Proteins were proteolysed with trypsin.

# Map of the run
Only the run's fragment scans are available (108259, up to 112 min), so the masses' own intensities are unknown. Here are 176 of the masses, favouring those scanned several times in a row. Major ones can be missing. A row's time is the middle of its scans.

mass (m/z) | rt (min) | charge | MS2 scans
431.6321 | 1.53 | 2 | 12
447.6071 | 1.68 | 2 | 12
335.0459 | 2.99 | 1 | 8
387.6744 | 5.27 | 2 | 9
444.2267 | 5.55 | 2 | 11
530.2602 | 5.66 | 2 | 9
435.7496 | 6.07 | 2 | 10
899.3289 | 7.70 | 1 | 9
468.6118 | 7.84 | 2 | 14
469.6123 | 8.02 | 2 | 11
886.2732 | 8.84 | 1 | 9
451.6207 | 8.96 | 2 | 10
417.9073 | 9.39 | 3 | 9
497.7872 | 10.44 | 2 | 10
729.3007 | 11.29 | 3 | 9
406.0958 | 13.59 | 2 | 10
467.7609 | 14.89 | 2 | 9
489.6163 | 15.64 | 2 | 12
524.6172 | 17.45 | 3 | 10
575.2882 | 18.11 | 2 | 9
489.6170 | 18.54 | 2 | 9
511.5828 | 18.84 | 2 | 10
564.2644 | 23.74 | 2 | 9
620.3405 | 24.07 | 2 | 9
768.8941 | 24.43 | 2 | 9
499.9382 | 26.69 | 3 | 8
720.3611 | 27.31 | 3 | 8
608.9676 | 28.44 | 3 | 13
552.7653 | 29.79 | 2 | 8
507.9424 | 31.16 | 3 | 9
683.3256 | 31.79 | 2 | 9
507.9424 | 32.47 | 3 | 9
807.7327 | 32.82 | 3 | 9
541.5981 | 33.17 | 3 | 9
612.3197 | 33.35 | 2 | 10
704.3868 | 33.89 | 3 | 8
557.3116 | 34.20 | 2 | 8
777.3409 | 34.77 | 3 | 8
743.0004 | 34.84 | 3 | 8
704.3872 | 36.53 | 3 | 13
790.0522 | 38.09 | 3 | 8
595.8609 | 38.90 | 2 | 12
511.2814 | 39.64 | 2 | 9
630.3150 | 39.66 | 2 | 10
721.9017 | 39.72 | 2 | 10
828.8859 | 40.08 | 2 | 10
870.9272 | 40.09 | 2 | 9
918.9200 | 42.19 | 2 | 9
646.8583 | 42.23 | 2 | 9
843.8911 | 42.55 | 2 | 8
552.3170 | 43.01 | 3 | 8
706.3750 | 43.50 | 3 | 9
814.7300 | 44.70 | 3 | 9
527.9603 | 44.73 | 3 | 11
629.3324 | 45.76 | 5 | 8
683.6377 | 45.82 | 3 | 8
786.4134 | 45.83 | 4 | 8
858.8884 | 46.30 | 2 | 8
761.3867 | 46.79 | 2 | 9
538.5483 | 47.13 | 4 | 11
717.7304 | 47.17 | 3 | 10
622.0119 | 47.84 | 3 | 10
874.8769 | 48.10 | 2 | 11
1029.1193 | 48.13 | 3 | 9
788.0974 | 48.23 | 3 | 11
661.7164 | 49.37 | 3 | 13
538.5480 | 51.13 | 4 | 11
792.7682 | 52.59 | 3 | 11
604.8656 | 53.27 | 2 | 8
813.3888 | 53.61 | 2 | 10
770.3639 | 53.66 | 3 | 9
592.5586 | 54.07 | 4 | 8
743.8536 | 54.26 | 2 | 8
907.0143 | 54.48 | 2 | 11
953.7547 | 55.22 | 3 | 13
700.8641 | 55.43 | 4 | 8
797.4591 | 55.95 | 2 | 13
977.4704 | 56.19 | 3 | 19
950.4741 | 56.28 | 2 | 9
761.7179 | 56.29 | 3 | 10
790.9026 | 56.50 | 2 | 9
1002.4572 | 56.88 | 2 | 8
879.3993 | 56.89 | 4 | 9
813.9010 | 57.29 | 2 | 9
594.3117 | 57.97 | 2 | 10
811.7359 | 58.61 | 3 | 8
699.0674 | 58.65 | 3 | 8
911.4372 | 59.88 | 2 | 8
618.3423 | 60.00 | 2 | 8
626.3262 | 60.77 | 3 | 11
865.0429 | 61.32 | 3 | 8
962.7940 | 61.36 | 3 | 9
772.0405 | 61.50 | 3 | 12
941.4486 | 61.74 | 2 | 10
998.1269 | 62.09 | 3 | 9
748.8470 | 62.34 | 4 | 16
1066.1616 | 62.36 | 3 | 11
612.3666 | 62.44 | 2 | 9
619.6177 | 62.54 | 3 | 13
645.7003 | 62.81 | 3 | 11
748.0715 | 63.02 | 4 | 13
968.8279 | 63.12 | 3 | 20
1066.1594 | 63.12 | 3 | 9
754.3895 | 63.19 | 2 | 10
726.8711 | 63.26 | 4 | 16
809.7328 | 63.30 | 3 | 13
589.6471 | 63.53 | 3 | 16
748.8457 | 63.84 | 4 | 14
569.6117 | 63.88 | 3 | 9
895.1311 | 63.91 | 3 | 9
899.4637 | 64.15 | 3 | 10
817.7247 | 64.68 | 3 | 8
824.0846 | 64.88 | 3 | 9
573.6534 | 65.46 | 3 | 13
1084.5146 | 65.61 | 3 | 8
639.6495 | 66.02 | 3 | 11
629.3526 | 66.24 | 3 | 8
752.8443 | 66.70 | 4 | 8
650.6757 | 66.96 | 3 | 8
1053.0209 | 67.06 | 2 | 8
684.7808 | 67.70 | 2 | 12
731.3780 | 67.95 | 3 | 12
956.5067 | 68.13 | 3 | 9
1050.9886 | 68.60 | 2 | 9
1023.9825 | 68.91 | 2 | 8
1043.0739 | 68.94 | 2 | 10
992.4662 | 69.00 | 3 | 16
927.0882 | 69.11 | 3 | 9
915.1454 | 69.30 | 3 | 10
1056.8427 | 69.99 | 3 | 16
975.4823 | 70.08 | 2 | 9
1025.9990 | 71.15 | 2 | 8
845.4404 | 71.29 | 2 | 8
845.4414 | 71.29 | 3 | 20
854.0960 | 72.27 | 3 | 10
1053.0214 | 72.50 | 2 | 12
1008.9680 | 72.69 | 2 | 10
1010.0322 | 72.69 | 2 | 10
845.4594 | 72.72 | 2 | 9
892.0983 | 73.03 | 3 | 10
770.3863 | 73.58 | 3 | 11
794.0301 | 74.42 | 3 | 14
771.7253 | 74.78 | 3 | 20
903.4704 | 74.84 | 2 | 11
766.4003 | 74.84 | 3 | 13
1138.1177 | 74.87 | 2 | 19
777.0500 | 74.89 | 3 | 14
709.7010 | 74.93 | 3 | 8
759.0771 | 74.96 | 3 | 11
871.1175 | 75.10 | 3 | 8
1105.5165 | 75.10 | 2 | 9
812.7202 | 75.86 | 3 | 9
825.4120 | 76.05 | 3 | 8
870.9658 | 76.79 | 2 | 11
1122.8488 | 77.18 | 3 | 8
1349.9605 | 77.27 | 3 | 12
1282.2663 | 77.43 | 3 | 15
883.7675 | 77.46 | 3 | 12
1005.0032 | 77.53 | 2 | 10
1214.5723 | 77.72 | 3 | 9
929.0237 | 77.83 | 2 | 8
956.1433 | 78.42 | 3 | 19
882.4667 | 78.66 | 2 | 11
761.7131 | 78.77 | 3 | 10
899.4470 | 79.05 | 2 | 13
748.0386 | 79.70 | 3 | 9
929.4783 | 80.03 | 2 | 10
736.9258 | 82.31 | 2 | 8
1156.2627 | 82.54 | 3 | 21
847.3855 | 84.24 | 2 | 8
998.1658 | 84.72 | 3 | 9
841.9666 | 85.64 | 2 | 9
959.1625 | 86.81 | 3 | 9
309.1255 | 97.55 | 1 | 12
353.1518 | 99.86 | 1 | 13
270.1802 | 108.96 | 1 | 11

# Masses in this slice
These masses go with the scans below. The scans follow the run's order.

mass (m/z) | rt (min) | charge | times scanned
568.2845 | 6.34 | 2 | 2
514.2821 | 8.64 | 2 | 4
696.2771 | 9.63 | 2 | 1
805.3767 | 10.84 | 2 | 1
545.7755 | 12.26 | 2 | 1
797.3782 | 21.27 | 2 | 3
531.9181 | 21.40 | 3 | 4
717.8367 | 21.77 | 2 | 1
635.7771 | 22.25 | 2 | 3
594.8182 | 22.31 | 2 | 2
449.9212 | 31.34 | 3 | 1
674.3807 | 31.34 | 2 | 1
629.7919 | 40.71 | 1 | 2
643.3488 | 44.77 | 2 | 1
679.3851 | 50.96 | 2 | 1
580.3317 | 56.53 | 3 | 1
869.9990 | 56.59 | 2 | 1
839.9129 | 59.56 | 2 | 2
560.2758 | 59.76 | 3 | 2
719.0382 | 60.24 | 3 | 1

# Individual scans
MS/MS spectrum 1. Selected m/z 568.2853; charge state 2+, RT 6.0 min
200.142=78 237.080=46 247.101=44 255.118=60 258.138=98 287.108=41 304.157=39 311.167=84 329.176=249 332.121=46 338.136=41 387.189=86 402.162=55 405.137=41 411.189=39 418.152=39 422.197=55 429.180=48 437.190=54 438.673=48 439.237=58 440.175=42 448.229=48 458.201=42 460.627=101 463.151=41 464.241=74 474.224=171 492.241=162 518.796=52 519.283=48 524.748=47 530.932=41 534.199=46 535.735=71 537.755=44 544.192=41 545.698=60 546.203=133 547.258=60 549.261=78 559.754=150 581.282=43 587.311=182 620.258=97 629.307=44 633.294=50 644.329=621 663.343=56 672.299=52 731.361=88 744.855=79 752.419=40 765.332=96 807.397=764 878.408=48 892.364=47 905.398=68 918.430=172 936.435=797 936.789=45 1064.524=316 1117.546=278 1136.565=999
Peak annotations: 387.19 -> y3 | 474.22 -> y4 | 587.31 -> y5 | 644.33 -> y6 | 807.40 -> y7 | 936.44 -> y8 | 1064.52 -> y9 | 200.14 -> b2 | 329.18 -> b3 | 492.24 -> b4 | 549.26 -> b5 | 918.43 -> y8-18 | 311.17 -> b3-18 | 731.36 -> b7-18
Peptide matches: {"AKEYGISPDR": "99%"}

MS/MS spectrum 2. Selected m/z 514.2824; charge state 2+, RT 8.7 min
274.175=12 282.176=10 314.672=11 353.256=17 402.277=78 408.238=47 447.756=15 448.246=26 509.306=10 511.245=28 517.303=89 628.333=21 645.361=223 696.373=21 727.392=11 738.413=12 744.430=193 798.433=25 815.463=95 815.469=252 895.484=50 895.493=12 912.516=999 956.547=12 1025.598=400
Peak annotations: 517.30 -> y4 | 645.36 -> y5 | 815.47 -> y7 | 408.24 -> y7^2 | 912.52 -> y8 | 511.25 -> b5 | 628.33 -> y5-17 | 314.67 -> y5-17^2 | 798.43 -> y7-17 | 895.49 -> y8-17 | 447.76 -> y8-18^2 | 448.25 -> y8-17^2
Peptide matches: {"DPGLQQTLR": "70%"}
Likely co-fragmented peptide: IPAVQDKVR/2 at m/z 513.30, with 282.18 -> b3 | 402.28 -> y3 | 509.31 -> b5 | 744.43 -> y6 | 815.46 -> y7

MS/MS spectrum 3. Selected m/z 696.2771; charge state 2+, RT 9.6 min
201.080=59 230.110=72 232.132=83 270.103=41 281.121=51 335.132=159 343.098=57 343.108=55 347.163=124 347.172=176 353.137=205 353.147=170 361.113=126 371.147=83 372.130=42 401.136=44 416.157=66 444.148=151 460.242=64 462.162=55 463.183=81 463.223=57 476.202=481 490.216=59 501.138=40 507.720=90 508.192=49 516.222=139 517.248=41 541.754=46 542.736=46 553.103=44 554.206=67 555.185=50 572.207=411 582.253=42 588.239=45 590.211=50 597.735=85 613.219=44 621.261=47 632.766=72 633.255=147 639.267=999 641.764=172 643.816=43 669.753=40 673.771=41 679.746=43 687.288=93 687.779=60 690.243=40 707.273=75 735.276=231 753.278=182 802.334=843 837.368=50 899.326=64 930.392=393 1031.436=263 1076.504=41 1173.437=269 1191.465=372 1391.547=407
Peak annotations: 347.16 -> y3 | 476.20 -> y4 | 639.27 -> y5 | 802.33 -> y6 | 930.39 -> y7 | 1031.44 -> y8 | 516.22 -> y8^2 | 1191.47 -> y9 | 361.11 -> b3 | 462.16 -> b4 | 590.21 -> b5 | 753.28 -> b6 | 621.26 -> y5-18 | 507.72 -> y8-17^2 | 1173.44 -> y9-18 | 343.11 -> b3-18 | 444.15 -> b4-18 | 572.21 -> b5-18 | 735.28 -> b6-18 | 899.33 -> b7-17 | 687.78 -> p-17^2 | 1391.55 -> p | 230.11 -> internal TQ
Peptide matches: {"EAC(cam)TQYYEDGR": "99%"}

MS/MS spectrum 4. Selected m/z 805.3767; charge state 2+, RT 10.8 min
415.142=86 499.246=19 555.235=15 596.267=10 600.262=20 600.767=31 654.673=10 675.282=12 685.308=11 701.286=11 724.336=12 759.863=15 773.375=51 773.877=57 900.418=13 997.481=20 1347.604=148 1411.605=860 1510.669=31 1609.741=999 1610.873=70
Peak annotations: 701.29 -> y5 | 900.42 -> y7 | 997.48 -> y8 | 499.25 -> y8^2 | 600.26 -> y10^2 | 1411.61 -> y12 | 1510.67 -> y13 | 1347.60 -> y12-64 | 773.38 -> p-64^2 | 1609.74 -> p | 415.14 -> internal PDSD | 773.88 -> p-64^2 13C
Peptide matches: {"VVPDSDPAKEM(ox)YSR": "90%"}

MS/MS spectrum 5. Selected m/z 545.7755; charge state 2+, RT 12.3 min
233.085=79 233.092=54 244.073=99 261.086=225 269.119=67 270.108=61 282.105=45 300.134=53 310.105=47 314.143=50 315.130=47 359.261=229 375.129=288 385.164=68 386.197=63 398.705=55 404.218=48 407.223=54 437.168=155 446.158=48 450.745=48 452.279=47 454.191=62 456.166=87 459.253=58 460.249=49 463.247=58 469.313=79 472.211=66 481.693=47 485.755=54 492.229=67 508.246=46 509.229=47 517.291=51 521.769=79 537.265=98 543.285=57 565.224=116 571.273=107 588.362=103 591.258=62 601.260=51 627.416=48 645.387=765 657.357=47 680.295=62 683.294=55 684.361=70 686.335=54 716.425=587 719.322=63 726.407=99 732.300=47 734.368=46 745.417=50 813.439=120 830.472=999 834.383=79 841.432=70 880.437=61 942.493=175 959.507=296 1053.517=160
Peak annotations: 359.26 -> y3 | 588.36 -> y5 | 645.39 -> y6 | 716.43 -> y7 | 830.47 -> y8 | 959.51 -> y9 | 261.09 -> b2 | 375.13 -> b3 | 446.16 -> b4 | 732.30 -> b7 | 813.44 -> y8-17 | 407.22 -> y8-17^2 | 942.49 -> y9-17 | 233.09 -> a2 | 537.27 -> p-17^2 | 315.13 -> internal ENA | 386.20 -> internal GTQV
Peptide matches: {"MENAGTQVLK": "99%"}

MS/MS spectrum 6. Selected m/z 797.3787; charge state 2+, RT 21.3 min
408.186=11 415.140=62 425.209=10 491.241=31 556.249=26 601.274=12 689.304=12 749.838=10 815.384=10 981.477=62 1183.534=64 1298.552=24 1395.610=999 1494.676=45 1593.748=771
Relative to scan 4, this peptide measures about 16.00 Da lighter. Shifted by that mass, divided by the ion's charge: that scan's y8 to 981.48, y8^2 to 491.24, y12 to 1395.61, y13 to 1494.68.
Peak annotations: 425.21 -> y3 | 556.25 -> y4 | 981.48 -> y8 | 491.24 -> y8^2 | 1183.53 -> y10 | 1298.55 -> y11 | 1395.61 -> y12 | 1494.68 -> y13 | 408.19 -> y3-17 | 689.30 -> y12-18^2 | 1593.75 -> p | 415.14 -> internal PDSD
Peptide matches: {"VVPDSDPAKEMYSR": "99%"}

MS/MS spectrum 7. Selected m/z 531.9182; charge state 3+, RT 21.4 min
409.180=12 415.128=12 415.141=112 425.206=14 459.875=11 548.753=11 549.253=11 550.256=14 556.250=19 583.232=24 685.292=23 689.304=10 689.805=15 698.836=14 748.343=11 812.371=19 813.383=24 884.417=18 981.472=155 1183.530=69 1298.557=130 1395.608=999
Same neutral mass as scan 6, at another charge and at about the same time. Recurring here: that scan's y3, y4, y8, y10, y11 and y12.
Peak annotations: 425.21 -> y3 | 556.25 -> y4 | 685.29 -> y5 | 813.38 -> y6 | 884.42 -> y7 | 981.47 -> y8 | 548.75 -> y9^2 | 1183.53 -> y10 | 1298.56 -> y11 | 1395.61 -> y12 | 689.30 -> y12-18^2 | 415.14 -> internal PDSD | 583.23 -> internal PDSDPA | 549.25 -> y9^2 13C | 689.81 -> y12-18^2 13C
Peptide matches: {"VVPDSDPAKEMYSR": "99%"}

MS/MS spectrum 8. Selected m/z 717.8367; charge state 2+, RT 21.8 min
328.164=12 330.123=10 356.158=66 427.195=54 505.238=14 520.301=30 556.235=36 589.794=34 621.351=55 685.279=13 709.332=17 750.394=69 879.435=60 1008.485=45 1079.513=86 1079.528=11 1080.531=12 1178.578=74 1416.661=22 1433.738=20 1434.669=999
Peak annotations: 520.30 -> y5 | 621.35 -> y6 | 750.39 -> y7 | 879.44 -> y8 | 1008.49 -> y9 | 1079.53 -> y10 | 1178.58 -> y11 | 589.79 -> y11^2 | 356.16 -> b3 | 427.20 -> b4 | 556.24 -> b5 | 685.28 -> b6 | 328.16 -> a3 | 709.33 -> p-17^2 | 1434.67 -> p | 1080.53 -> y10 13C
Peptide matches: {"C(pyrocam)IVAEEETGKTSK": "75%"}

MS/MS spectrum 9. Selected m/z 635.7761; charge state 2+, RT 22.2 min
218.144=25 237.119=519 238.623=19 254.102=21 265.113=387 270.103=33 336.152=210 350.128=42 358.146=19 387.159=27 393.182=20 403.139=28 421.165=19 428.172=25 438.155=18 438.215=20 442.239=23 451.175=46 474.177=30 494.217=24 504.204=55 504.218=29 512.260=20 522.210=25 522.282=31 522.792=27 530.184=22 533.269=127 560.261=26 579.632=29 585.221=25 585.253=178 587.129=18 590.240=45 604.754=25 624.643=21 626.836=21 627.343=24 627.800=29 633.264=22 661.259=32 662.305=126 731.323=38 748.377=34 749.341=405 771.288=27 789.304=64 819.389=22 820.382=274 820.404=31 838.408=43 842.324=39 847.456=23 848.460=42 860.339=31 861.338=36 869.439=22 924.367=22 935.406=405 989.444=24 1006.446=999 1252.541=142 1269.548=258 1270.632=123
Peak annotations: 218.14 -> y2 | 533.27 -> y4 | 662.31 -> y5 | 749.34 -> y6 | 820.38 -> y7 | 935.41 -> y8 | 1006.45 -> y9 | 585.25 -> y10^2 | 265.11 -> b2 | 336.15 -> b3 | 451.18 -> b4 | 522.21 -> b5 | 924.37 -> b8 | 731.32 -> y6-18 | 504.20 -> b5-18 | 237.12 -> a2 | 421.17 -> internal YADA
Peptide matches: {"TYADASEWEAK": "99%"}

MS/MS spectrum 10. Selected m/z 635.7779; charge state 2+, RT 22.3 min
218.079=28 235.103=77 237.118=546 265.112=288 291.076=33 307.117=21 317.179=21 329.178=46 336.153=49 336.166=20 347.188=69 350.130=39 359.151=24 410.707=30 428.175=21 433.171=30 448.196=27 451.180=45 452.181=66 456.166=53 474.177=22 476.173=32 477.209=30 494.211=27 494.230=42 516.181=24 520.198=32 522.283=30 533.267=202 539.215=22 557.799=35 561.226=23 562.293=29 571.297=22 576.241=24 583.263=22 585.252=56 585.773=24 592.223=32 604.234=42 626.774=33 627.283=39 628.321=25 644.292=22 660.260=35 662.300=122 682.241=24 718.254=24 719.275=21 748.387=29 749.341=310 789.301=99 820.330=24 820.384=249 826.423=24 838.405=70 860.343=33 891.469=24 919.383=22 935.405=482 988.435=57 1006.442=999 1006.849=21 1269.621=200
The same precursor as scan 9 and at about the same time. Recurring here: that scan's b4, y4, y5, y6, y7, y8, y9 and y10^2.
Peak annotations: 347.19 -> y3 | 533.27 -> y4 | 662.30 -> y5 | 749.34 -> y6 | 820.38 -> y7 | 935.41 -> y8 | 1006.44 -> y9 | 585.25 -> y10^2 | 336.15 -> b3 | 451.18 -> b4 | 329.18 -> y3-18 | 644.29 -> y5-18 | 988.44 -> y9-18 | 433.17 -> b4-18 | 237.12 -> a2 | 626.77 -> p-18^2 | 350.13 -> internal YAD
Peptide matches: {"TYADASEWEAK": "99%"}

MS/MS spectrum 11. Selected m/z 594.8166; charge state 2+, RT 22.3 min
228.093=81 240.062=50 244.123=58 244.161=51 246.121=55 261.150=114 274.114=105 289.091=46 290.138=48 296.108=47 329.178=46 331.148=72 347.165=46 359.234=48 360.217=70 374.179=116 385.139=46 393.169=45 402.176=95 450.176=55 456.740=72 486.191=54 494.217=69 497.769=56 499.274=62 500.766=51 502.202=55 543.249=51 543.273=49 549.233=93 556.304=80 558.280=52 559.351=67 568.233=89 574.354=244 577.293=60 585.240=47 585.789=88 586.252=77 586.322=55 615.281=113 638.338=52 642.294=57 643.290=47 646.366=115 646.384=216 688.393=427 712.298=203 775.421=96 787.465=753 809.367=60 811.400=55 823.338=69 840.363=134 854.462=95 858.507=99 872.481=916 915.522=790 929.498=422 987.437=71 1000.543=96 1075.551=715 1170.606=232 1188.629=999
Peak annotations: -
Peptide matches: no peptide assigned

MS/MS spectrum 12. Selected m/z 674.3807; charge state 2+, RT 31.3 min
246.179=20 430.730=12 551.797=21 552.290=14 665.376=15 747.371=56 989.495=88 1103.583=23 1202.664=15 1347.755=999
Peak annotations: 246.18 -> y2 | 747.37 -> b6 | 430.73 -> b7^2 | 989.50 -> b8 | 551.80 -> b9^2 | 665.38 -> p-18^2 | 1347.76 -> p
Peptide matches: {"YLRDQAIELVK": "90%"}

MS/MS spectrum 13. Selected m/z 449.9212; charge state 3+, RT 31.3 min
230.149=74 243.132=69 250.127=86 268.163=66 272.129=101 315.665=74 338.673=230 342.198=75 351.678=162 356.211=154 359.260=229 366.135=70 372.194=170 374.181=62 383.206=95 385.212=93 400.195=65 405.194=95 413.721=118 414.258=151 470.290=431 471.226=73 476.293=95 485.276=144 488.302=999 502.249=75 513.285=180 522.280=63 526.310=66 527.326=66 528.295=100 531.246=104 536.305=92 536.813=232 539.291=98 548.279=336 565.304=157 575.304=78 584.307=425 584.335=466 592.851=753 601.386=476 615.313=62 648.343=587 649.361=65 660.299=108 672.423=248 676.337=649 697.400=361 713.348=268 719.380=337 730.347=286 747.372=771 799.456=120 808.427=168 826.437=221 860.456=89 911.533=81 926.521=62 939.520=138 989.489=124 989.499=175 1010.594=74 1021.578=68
Peak annotations: 359.26 -> y3 | 488.30 -> y4 | 601.39 -> y5 | 672.42 -> y6 | 536.31 -> y9^2 | 592.85 -> y10^2 | 548.28 -> b4 | 676.34 -> b5 | 338.67 -> b5^2 | 747.37 -> b6 | 860.46 -> b7 | 989.50 -> b8 | 470.29 -> y4-18 | 584.34 -> y10-17^2 | 531.25 -> b4-17 | 730.35 -> b6-17 | 648.34 -> a5 | 719.38 -> a6 | 243.13 -> internal IE | 342.20 -> internal ELV | 471.23 -> internal RDQA
Peptide matches: {"YLRDQAIELVK": "99%"}

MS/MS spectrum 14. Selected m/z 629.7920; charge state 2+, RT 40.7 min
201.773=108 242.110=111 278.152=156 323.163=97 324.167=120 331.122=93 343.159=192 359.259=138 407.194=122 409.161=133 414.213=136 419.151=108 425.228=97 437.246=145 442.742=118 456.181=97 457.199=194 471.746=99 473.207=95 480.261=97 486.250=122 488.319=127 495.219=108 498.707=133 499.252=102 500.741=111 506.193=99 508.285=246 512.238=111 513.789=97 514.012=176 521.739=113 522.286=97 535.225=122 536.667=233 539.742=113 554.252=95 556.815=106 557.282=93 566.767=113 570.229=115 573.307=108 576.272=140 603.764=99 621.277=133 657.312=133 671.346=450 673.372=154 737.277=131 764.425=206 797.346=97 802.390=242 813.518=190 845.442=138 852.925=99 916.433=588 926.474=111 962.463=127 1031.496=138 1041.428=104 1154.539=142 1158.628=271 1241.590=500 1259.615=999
Peak annotations: 324.17 -> y3 | 508.29 -> y5 | 671.35 -> y6 | 802.39 -> y7 | 916.43 -> y8 | 343.16 -> b3 | 457.20 -> b4 | 570.23 -> b5-18 | 576.27 -> b10-18^2 | 621.28 -> p-17^2
Peptide matches: {"DLNNMYLAHPA": "98%"}

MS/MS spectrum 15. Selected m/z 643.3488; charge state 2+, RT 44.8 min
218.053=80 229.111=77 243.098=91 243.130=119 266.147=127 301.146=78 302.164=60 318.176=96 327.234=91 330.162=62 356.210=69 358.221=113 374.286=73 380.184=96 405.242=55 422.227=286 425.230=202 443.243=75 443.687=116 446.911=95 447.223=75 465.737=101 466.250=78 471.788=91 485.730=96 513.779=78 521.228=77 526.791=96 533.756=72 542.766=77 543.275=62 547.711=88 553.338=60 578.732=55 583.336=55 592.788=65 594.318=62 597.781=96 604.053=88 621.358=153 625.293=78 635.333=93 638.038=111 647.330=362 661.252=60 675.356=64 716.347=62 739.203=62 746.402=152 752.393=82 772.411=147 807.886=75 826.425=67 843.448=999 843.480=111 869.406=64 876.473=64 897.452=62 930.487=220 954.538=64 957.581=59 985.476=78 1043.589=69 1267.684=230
Peak annotations: 318.18 -> y3 | 447.22 -> y4 | 647.33 -> y6 | 746.40 -> y7 | 843.45 -> y8 | 422.23 -> y8^2 | 930.49 -> y9 | 465.74 -> y9^2 | 1043.59 -> y10 | 243.13 -> b2 | 356.21 -> b3 | 443.24 -> b4 | 301.15 -> y3-17 | 543.28 -> y5-17 | 826.43 -> y8-17 | 513.78 -> y10-17^2 | 425.23 -> b4-18 | 621.36 -> b6-18 | 330.16 -> internal SLE
Peptide matches: {"ELLSPVSLENGK": "99%"}

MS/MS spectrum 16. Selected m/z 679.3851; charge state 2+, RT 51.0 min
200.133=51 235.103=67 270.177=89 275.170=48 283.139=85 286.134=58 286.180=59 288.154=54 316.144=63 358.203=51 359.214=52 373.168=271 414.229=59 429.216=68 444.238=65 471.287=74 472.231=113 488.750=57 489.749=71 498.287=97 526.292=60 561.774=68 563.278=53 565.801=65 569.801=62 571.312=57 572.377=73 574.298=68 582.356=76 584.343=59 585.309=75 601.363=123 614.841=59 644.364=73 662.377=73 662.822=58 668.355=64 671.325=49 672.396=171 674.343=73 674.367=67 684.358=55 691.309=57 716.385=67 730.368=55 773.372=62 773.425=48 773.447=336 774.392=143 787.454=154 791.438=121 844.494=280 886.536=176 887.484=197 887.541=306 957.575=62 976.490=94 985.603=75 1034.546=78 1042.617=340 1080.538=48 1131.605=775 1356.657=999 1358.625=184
Peak annotations: 275.17 -> y2 | 601.36 -> y5 | 672.40 -> y6 | 773.45 -> y7 | 886.54 -> y8 | 985.60 -> y9 | 1042.62 -> y10 | 316.14 -> b3 | 373.17 -> b4 | 472.23 -> b5 | 585.31 -> b6 | 584.34 -> y5-17 | 668.36 -> b7-18 | 288.15 -> a3
Peptide matches: {"DTVGVITALNVQK": "99%"}

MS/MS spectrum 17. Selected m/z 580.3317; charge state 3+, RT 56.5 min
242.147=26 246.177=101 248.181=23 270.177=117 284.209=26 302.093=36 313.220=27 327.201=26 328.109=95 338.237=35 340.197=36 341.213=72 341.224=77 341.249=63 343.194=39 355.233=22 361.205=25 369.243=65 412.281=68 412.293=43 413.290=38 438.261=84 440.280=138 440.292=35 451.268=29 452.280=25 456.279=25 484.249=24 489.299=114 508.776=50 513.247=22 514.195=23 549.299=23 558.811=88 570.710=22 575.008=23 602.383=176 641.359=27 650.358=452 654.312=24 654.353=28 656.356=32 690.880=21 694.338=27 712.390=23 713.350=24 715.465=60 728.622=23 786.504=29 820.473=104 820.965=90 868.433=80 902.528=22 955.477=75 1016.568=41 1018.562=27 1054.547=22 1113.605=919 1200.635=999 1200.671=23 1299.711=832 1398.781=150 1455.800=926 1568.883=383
Peak annotations: 246.18 -> y2 | 361.21 -> y3 | 489.30 -> y4 | 602.38 -> y5 | 715.47 -> y6 | 786.50 -> y7 | 451.27 -> y8^2 | 1016.57 -> y9 | 508.78 -> y9^2 | 1113.61 -> y10 | 1200.64 -> y11 | 1299.71 -> y12 | 650.36 -> y12^2 | 1398.78 -> y13 | 1455.80 -> y14 | 1568.88 -> y15 | 820.47 -> y16^2 | 341.21 -> b4 | 440.29 -> b5 | 343.19 -> y3-18 | 641.36 -> y12-18^2 | 690.88 -> y13-18^2 | 313.22 -> a4 | 242.15 -> internal ALG | 270.18 -> internal LGV | 456.28 -> internal IKDV
Peptide matches: {"VALGVVSPDDALIKDVK": "99%"}

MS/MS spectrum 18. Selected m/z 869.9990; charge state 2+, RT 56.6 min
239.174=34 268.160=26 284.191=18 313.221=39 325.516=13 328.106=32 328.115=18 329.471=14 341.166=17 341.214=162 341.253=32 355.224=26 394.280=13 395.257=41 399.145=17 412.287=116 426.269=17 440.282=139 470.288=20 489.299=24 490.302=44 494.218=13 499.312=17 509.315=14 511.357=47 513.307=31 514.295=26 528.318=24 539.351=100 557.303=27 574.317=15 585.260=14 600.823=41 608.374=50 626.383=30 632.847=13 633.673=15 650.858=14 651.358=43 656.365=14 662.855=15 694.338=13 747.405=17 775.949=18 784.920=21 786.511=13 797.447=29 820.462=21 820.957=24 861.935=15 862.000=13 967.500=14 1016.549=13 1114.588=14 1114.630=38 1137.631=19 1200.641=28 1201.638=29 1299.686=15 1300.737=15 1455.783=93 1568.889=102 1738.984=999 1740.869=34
Same neutral mass as scan 17, in a different charge state and at about the same time. Recurring here: that scan's y4, y7, y9, y11, y12, y14, y15 and y16^2.
Peak annotations: 489.30 -> y4 | 786.51 -> y7 | 1016.55 -> y9 | 557.30 -> y10^2 | 1200.64 -> y11 | 600.82 -> y11^2 | 1299.69 -> y12 | 1455.78 -> y14 | 1568.89 -> y15 | 820.46 -> y16^2 | 284.19 -> b3 | 341.21 -> b4 | 440.28 -> b5 | 539.35 -> b6 | 626.38 -> b7 | 1137.63 -> b12 | 747.41 -> b15^2 | 775.95 -> y15-18^2 | 608.37 -> b7-18 | 313.22 -> a4 | 412.29 -> a5 | 511.36 -> a6 | 1738.98 -> p | 399.15 -> internal PDDA | 820.96 -> y16^2 13C | 1201.64 -> y11 13C
Peptide matches: {"VALGVVSPDDALIKDVK": "99%"}

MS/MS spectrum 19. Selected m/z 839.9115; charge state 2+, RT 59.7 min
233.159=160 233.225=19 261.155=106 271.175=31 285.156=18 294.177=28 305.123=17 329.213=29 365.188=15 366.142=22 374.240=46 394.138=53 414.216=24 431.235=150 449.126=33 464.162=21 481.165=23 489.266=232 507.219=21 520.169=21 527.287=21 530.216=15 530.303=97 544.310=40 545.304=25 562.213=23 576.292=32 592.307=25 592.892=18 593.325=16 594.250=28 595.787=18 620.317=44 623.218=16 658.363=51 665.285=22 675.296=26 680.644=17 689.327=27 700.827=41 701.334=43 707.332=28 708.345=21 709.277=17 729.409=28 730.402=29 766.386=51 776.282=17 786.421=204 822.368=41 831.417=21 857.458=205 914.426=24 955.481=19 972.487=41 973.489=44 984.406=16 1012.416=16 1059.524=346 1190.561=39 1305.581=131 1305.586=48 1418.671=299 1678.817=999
Peak annotations: 294.18 -> y2 | 431.24 -> y3 | 530.30 -> y4 | 658.36 -> y5 | 729.41 -> y6 | 786.42 -> y7 | 857.46 -> y8 | 972.49 -> y9 | 1059.52 -> y10 | 1190.56 -> y11 | 595.79 -> y11^2 | 1305.59 -> y12 | 1418.67 -> y13 | 766.39 -> y14^2 | 261.16 -> b2 | 374.24 -> b3 | 489.27 -> b4 | 620.32 -> b5 | 707.33 -> b6 | 822.37 -> b7 | 414.22 -> y3-17 | 955.48 -> y9-17 | 700.83 -> y13-18^2 | 701.33 -> y13-17^2 | 689.33 -> b6-18 | 831.42 -> p-17^2 | 1678.82 -> p | 973.49 -> y9 13C
Peptide matches: {"FLLDMSDAGAQVHFK": "99%"}

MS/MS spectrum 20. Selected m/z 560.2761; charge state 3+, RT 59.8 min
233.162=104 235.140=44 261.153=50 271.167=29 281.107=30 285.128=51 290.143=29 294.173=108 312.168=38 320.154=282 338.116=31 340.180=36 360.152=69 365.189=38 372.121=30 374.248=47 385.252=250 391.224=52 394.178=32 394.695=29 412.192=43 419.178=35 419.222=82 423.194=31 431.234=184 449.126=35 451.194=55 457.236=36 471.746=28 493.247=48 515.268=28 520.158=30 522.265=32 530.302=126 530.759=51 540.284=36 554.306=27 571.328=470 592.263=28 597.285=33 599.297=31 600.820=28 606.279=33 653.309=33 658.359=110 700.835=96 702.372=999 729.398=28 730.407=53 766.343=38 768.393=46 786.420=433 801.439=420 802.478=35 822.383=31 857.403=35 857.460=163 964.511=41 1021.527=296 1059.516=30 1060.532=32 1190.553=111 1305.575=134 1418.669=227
The same neutral mass as scan 19, at another charge and at about the same time. The peaks in common include scan 19's y5, y6, y7, y8, y10, y11, y12 and y13.
Peak annotations: 431.23 -> y3 | 530.30 -> y4 | 658.36 -> y5 | 729.40 -> y6 | 786.42 -> y7 | 857.46 -> y8 | 1059.52 -> y10 | 1190.55 -> y11 | 1305.58 -> y12 | 653.31 -> y12^2 | 1418.67 -> y13 | 374.25 -> b3 | 822.38 -> b7 | 700.84 -> y13-18^2 | 233.16 -> a2 | 365.19 -> internal QVH
Peptide matches: {"FLLDMSDAGAQVHFK": "99%"}

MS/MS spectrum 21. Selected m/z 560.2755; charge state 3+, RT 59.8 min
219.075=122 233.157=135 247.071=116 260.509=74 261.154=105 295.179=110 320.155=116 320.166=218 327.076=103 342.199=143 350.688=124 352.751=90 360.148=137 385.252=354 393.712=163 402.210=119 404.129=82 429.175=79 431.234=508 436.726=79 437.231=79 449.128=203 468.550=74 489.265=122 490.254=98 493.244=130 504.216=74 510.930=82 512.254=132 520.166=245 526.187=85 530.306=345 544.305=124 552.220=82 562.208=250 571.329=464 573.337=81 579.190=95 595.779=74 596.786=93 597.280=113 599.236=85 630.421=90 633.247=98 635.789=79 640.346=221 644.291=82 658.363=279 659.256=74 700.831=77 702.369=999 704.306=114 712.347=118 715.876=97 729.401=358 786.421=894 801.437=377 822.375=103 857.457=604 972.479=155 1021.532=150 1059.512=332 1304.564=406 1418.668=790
Same precursor as scan 20 and at about the same time. The peaks in common include that scan's y3, y4, y5, y6, y7, y8, y10 and y13.
Peak annotations: 431.23 -> y3 | 530.31 -> y4 | 658.36 -> y5 | 729.40 -> y6 | 786.42 -> y7 | 393.71 -> y7^2 | 857.46 -> y8 | 972.48 -> y9 | 1059.51 -> y10 | 595.78 -> y11^2 | 1418.67 -> y13 | 261.15 -> b2 | 489.27 -> b4 | 822.38 -> b7 | 644.29 -> y12-18^2 | 700.83 -> y13-18^2 | 342.20 -> internal LLD | 449.13 -> internal DMSD | 512.25 -> internal QVHF
Peptide matches: {"FLLDMSDAGAQVHFK": "99%"}

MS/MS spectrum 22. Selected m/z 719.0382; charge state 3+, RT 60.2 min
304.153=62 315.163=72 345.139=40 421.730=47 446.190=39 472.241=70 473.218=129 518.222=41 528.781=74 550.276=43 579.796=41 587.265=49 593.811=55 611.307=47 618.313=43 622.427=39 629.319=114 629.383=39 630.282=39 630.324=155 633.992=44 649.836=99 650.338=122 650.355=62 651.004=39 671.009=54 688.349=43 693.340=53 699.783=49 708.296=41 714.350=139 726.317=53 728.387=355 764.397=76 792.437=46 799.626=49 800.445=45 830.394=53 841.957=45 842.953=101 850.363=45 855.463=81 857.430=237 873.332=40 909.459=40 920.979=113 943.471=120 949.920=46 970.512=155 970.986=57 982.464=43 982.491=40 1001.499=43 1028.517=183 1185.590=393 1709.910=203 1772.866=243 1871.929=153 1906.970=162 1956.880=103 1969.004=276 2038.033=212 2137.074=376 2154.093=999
Peak annotations: 473.22 -> y4 | 629.32 -> y5 | 315.16 -> y5^2 | 728.39 -> y6 | 857.43 -> y7 | 970.51 -> y8 | 550.28 -> y9^2 | 1969.00 -> y16 | 1028.52 -> y17^2 | 943.47 -> b8 | 472.24 -> b8^2 | 528.78 -> b9^2 | 1185.59 -> b10 | 649.84 -> b11^2 | 714.35 -> b12^2 | 841.96 -> b14^2 | 2038.03 -> b17 | 611.31 -> y5-18 | 650.34 -> b11^2 13C
Peptide matches: {"VSEEQLKELELEVRPEEV": "99%"}

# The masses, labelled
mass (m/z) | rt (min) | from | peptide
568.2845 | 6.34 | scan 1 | AKEYGISPDR
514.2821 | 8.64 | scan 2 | DPGLQQTLR (uncertain)
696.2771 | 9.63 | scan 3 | EAC(cam)TQYYEDGR
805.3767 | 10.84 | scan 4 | VVPDSDPAKEM(ox)YSR
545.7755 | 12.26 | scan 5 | MENAGTQVLK
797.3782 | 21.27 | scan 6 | VVPDSDPAKEMYSR
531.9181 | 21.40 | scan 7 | VVPDSDPAKEMYSR
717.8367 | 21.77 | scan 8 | C(pyrocam)IVAEEETGKTSK (uncertain)
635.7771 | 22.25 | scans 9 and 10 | TYADASEWEAK
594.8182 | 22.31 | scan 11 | unassigned
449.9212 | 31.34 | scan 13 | YLRDQAIELVK
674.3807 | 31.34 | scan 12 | YLRDQAIELVK
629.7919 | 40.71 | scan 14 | DLNNMYLAHPA
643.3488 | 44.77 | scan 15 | ELLSPVSLENGK
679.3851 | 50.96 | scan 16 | DTVGVITALNVQK
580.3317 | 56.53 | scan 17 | VALGVVSPDDALIKDVK
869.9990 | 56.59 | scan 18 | VALGVVSPDDALIKDVK
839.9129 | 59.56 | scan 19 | FLLDMSDAGAQVHFK
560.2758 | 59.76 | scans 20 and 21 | FLLDMSDAGAQVHFK
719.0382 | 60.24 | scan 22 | VSEEQLKELELEVRPEEV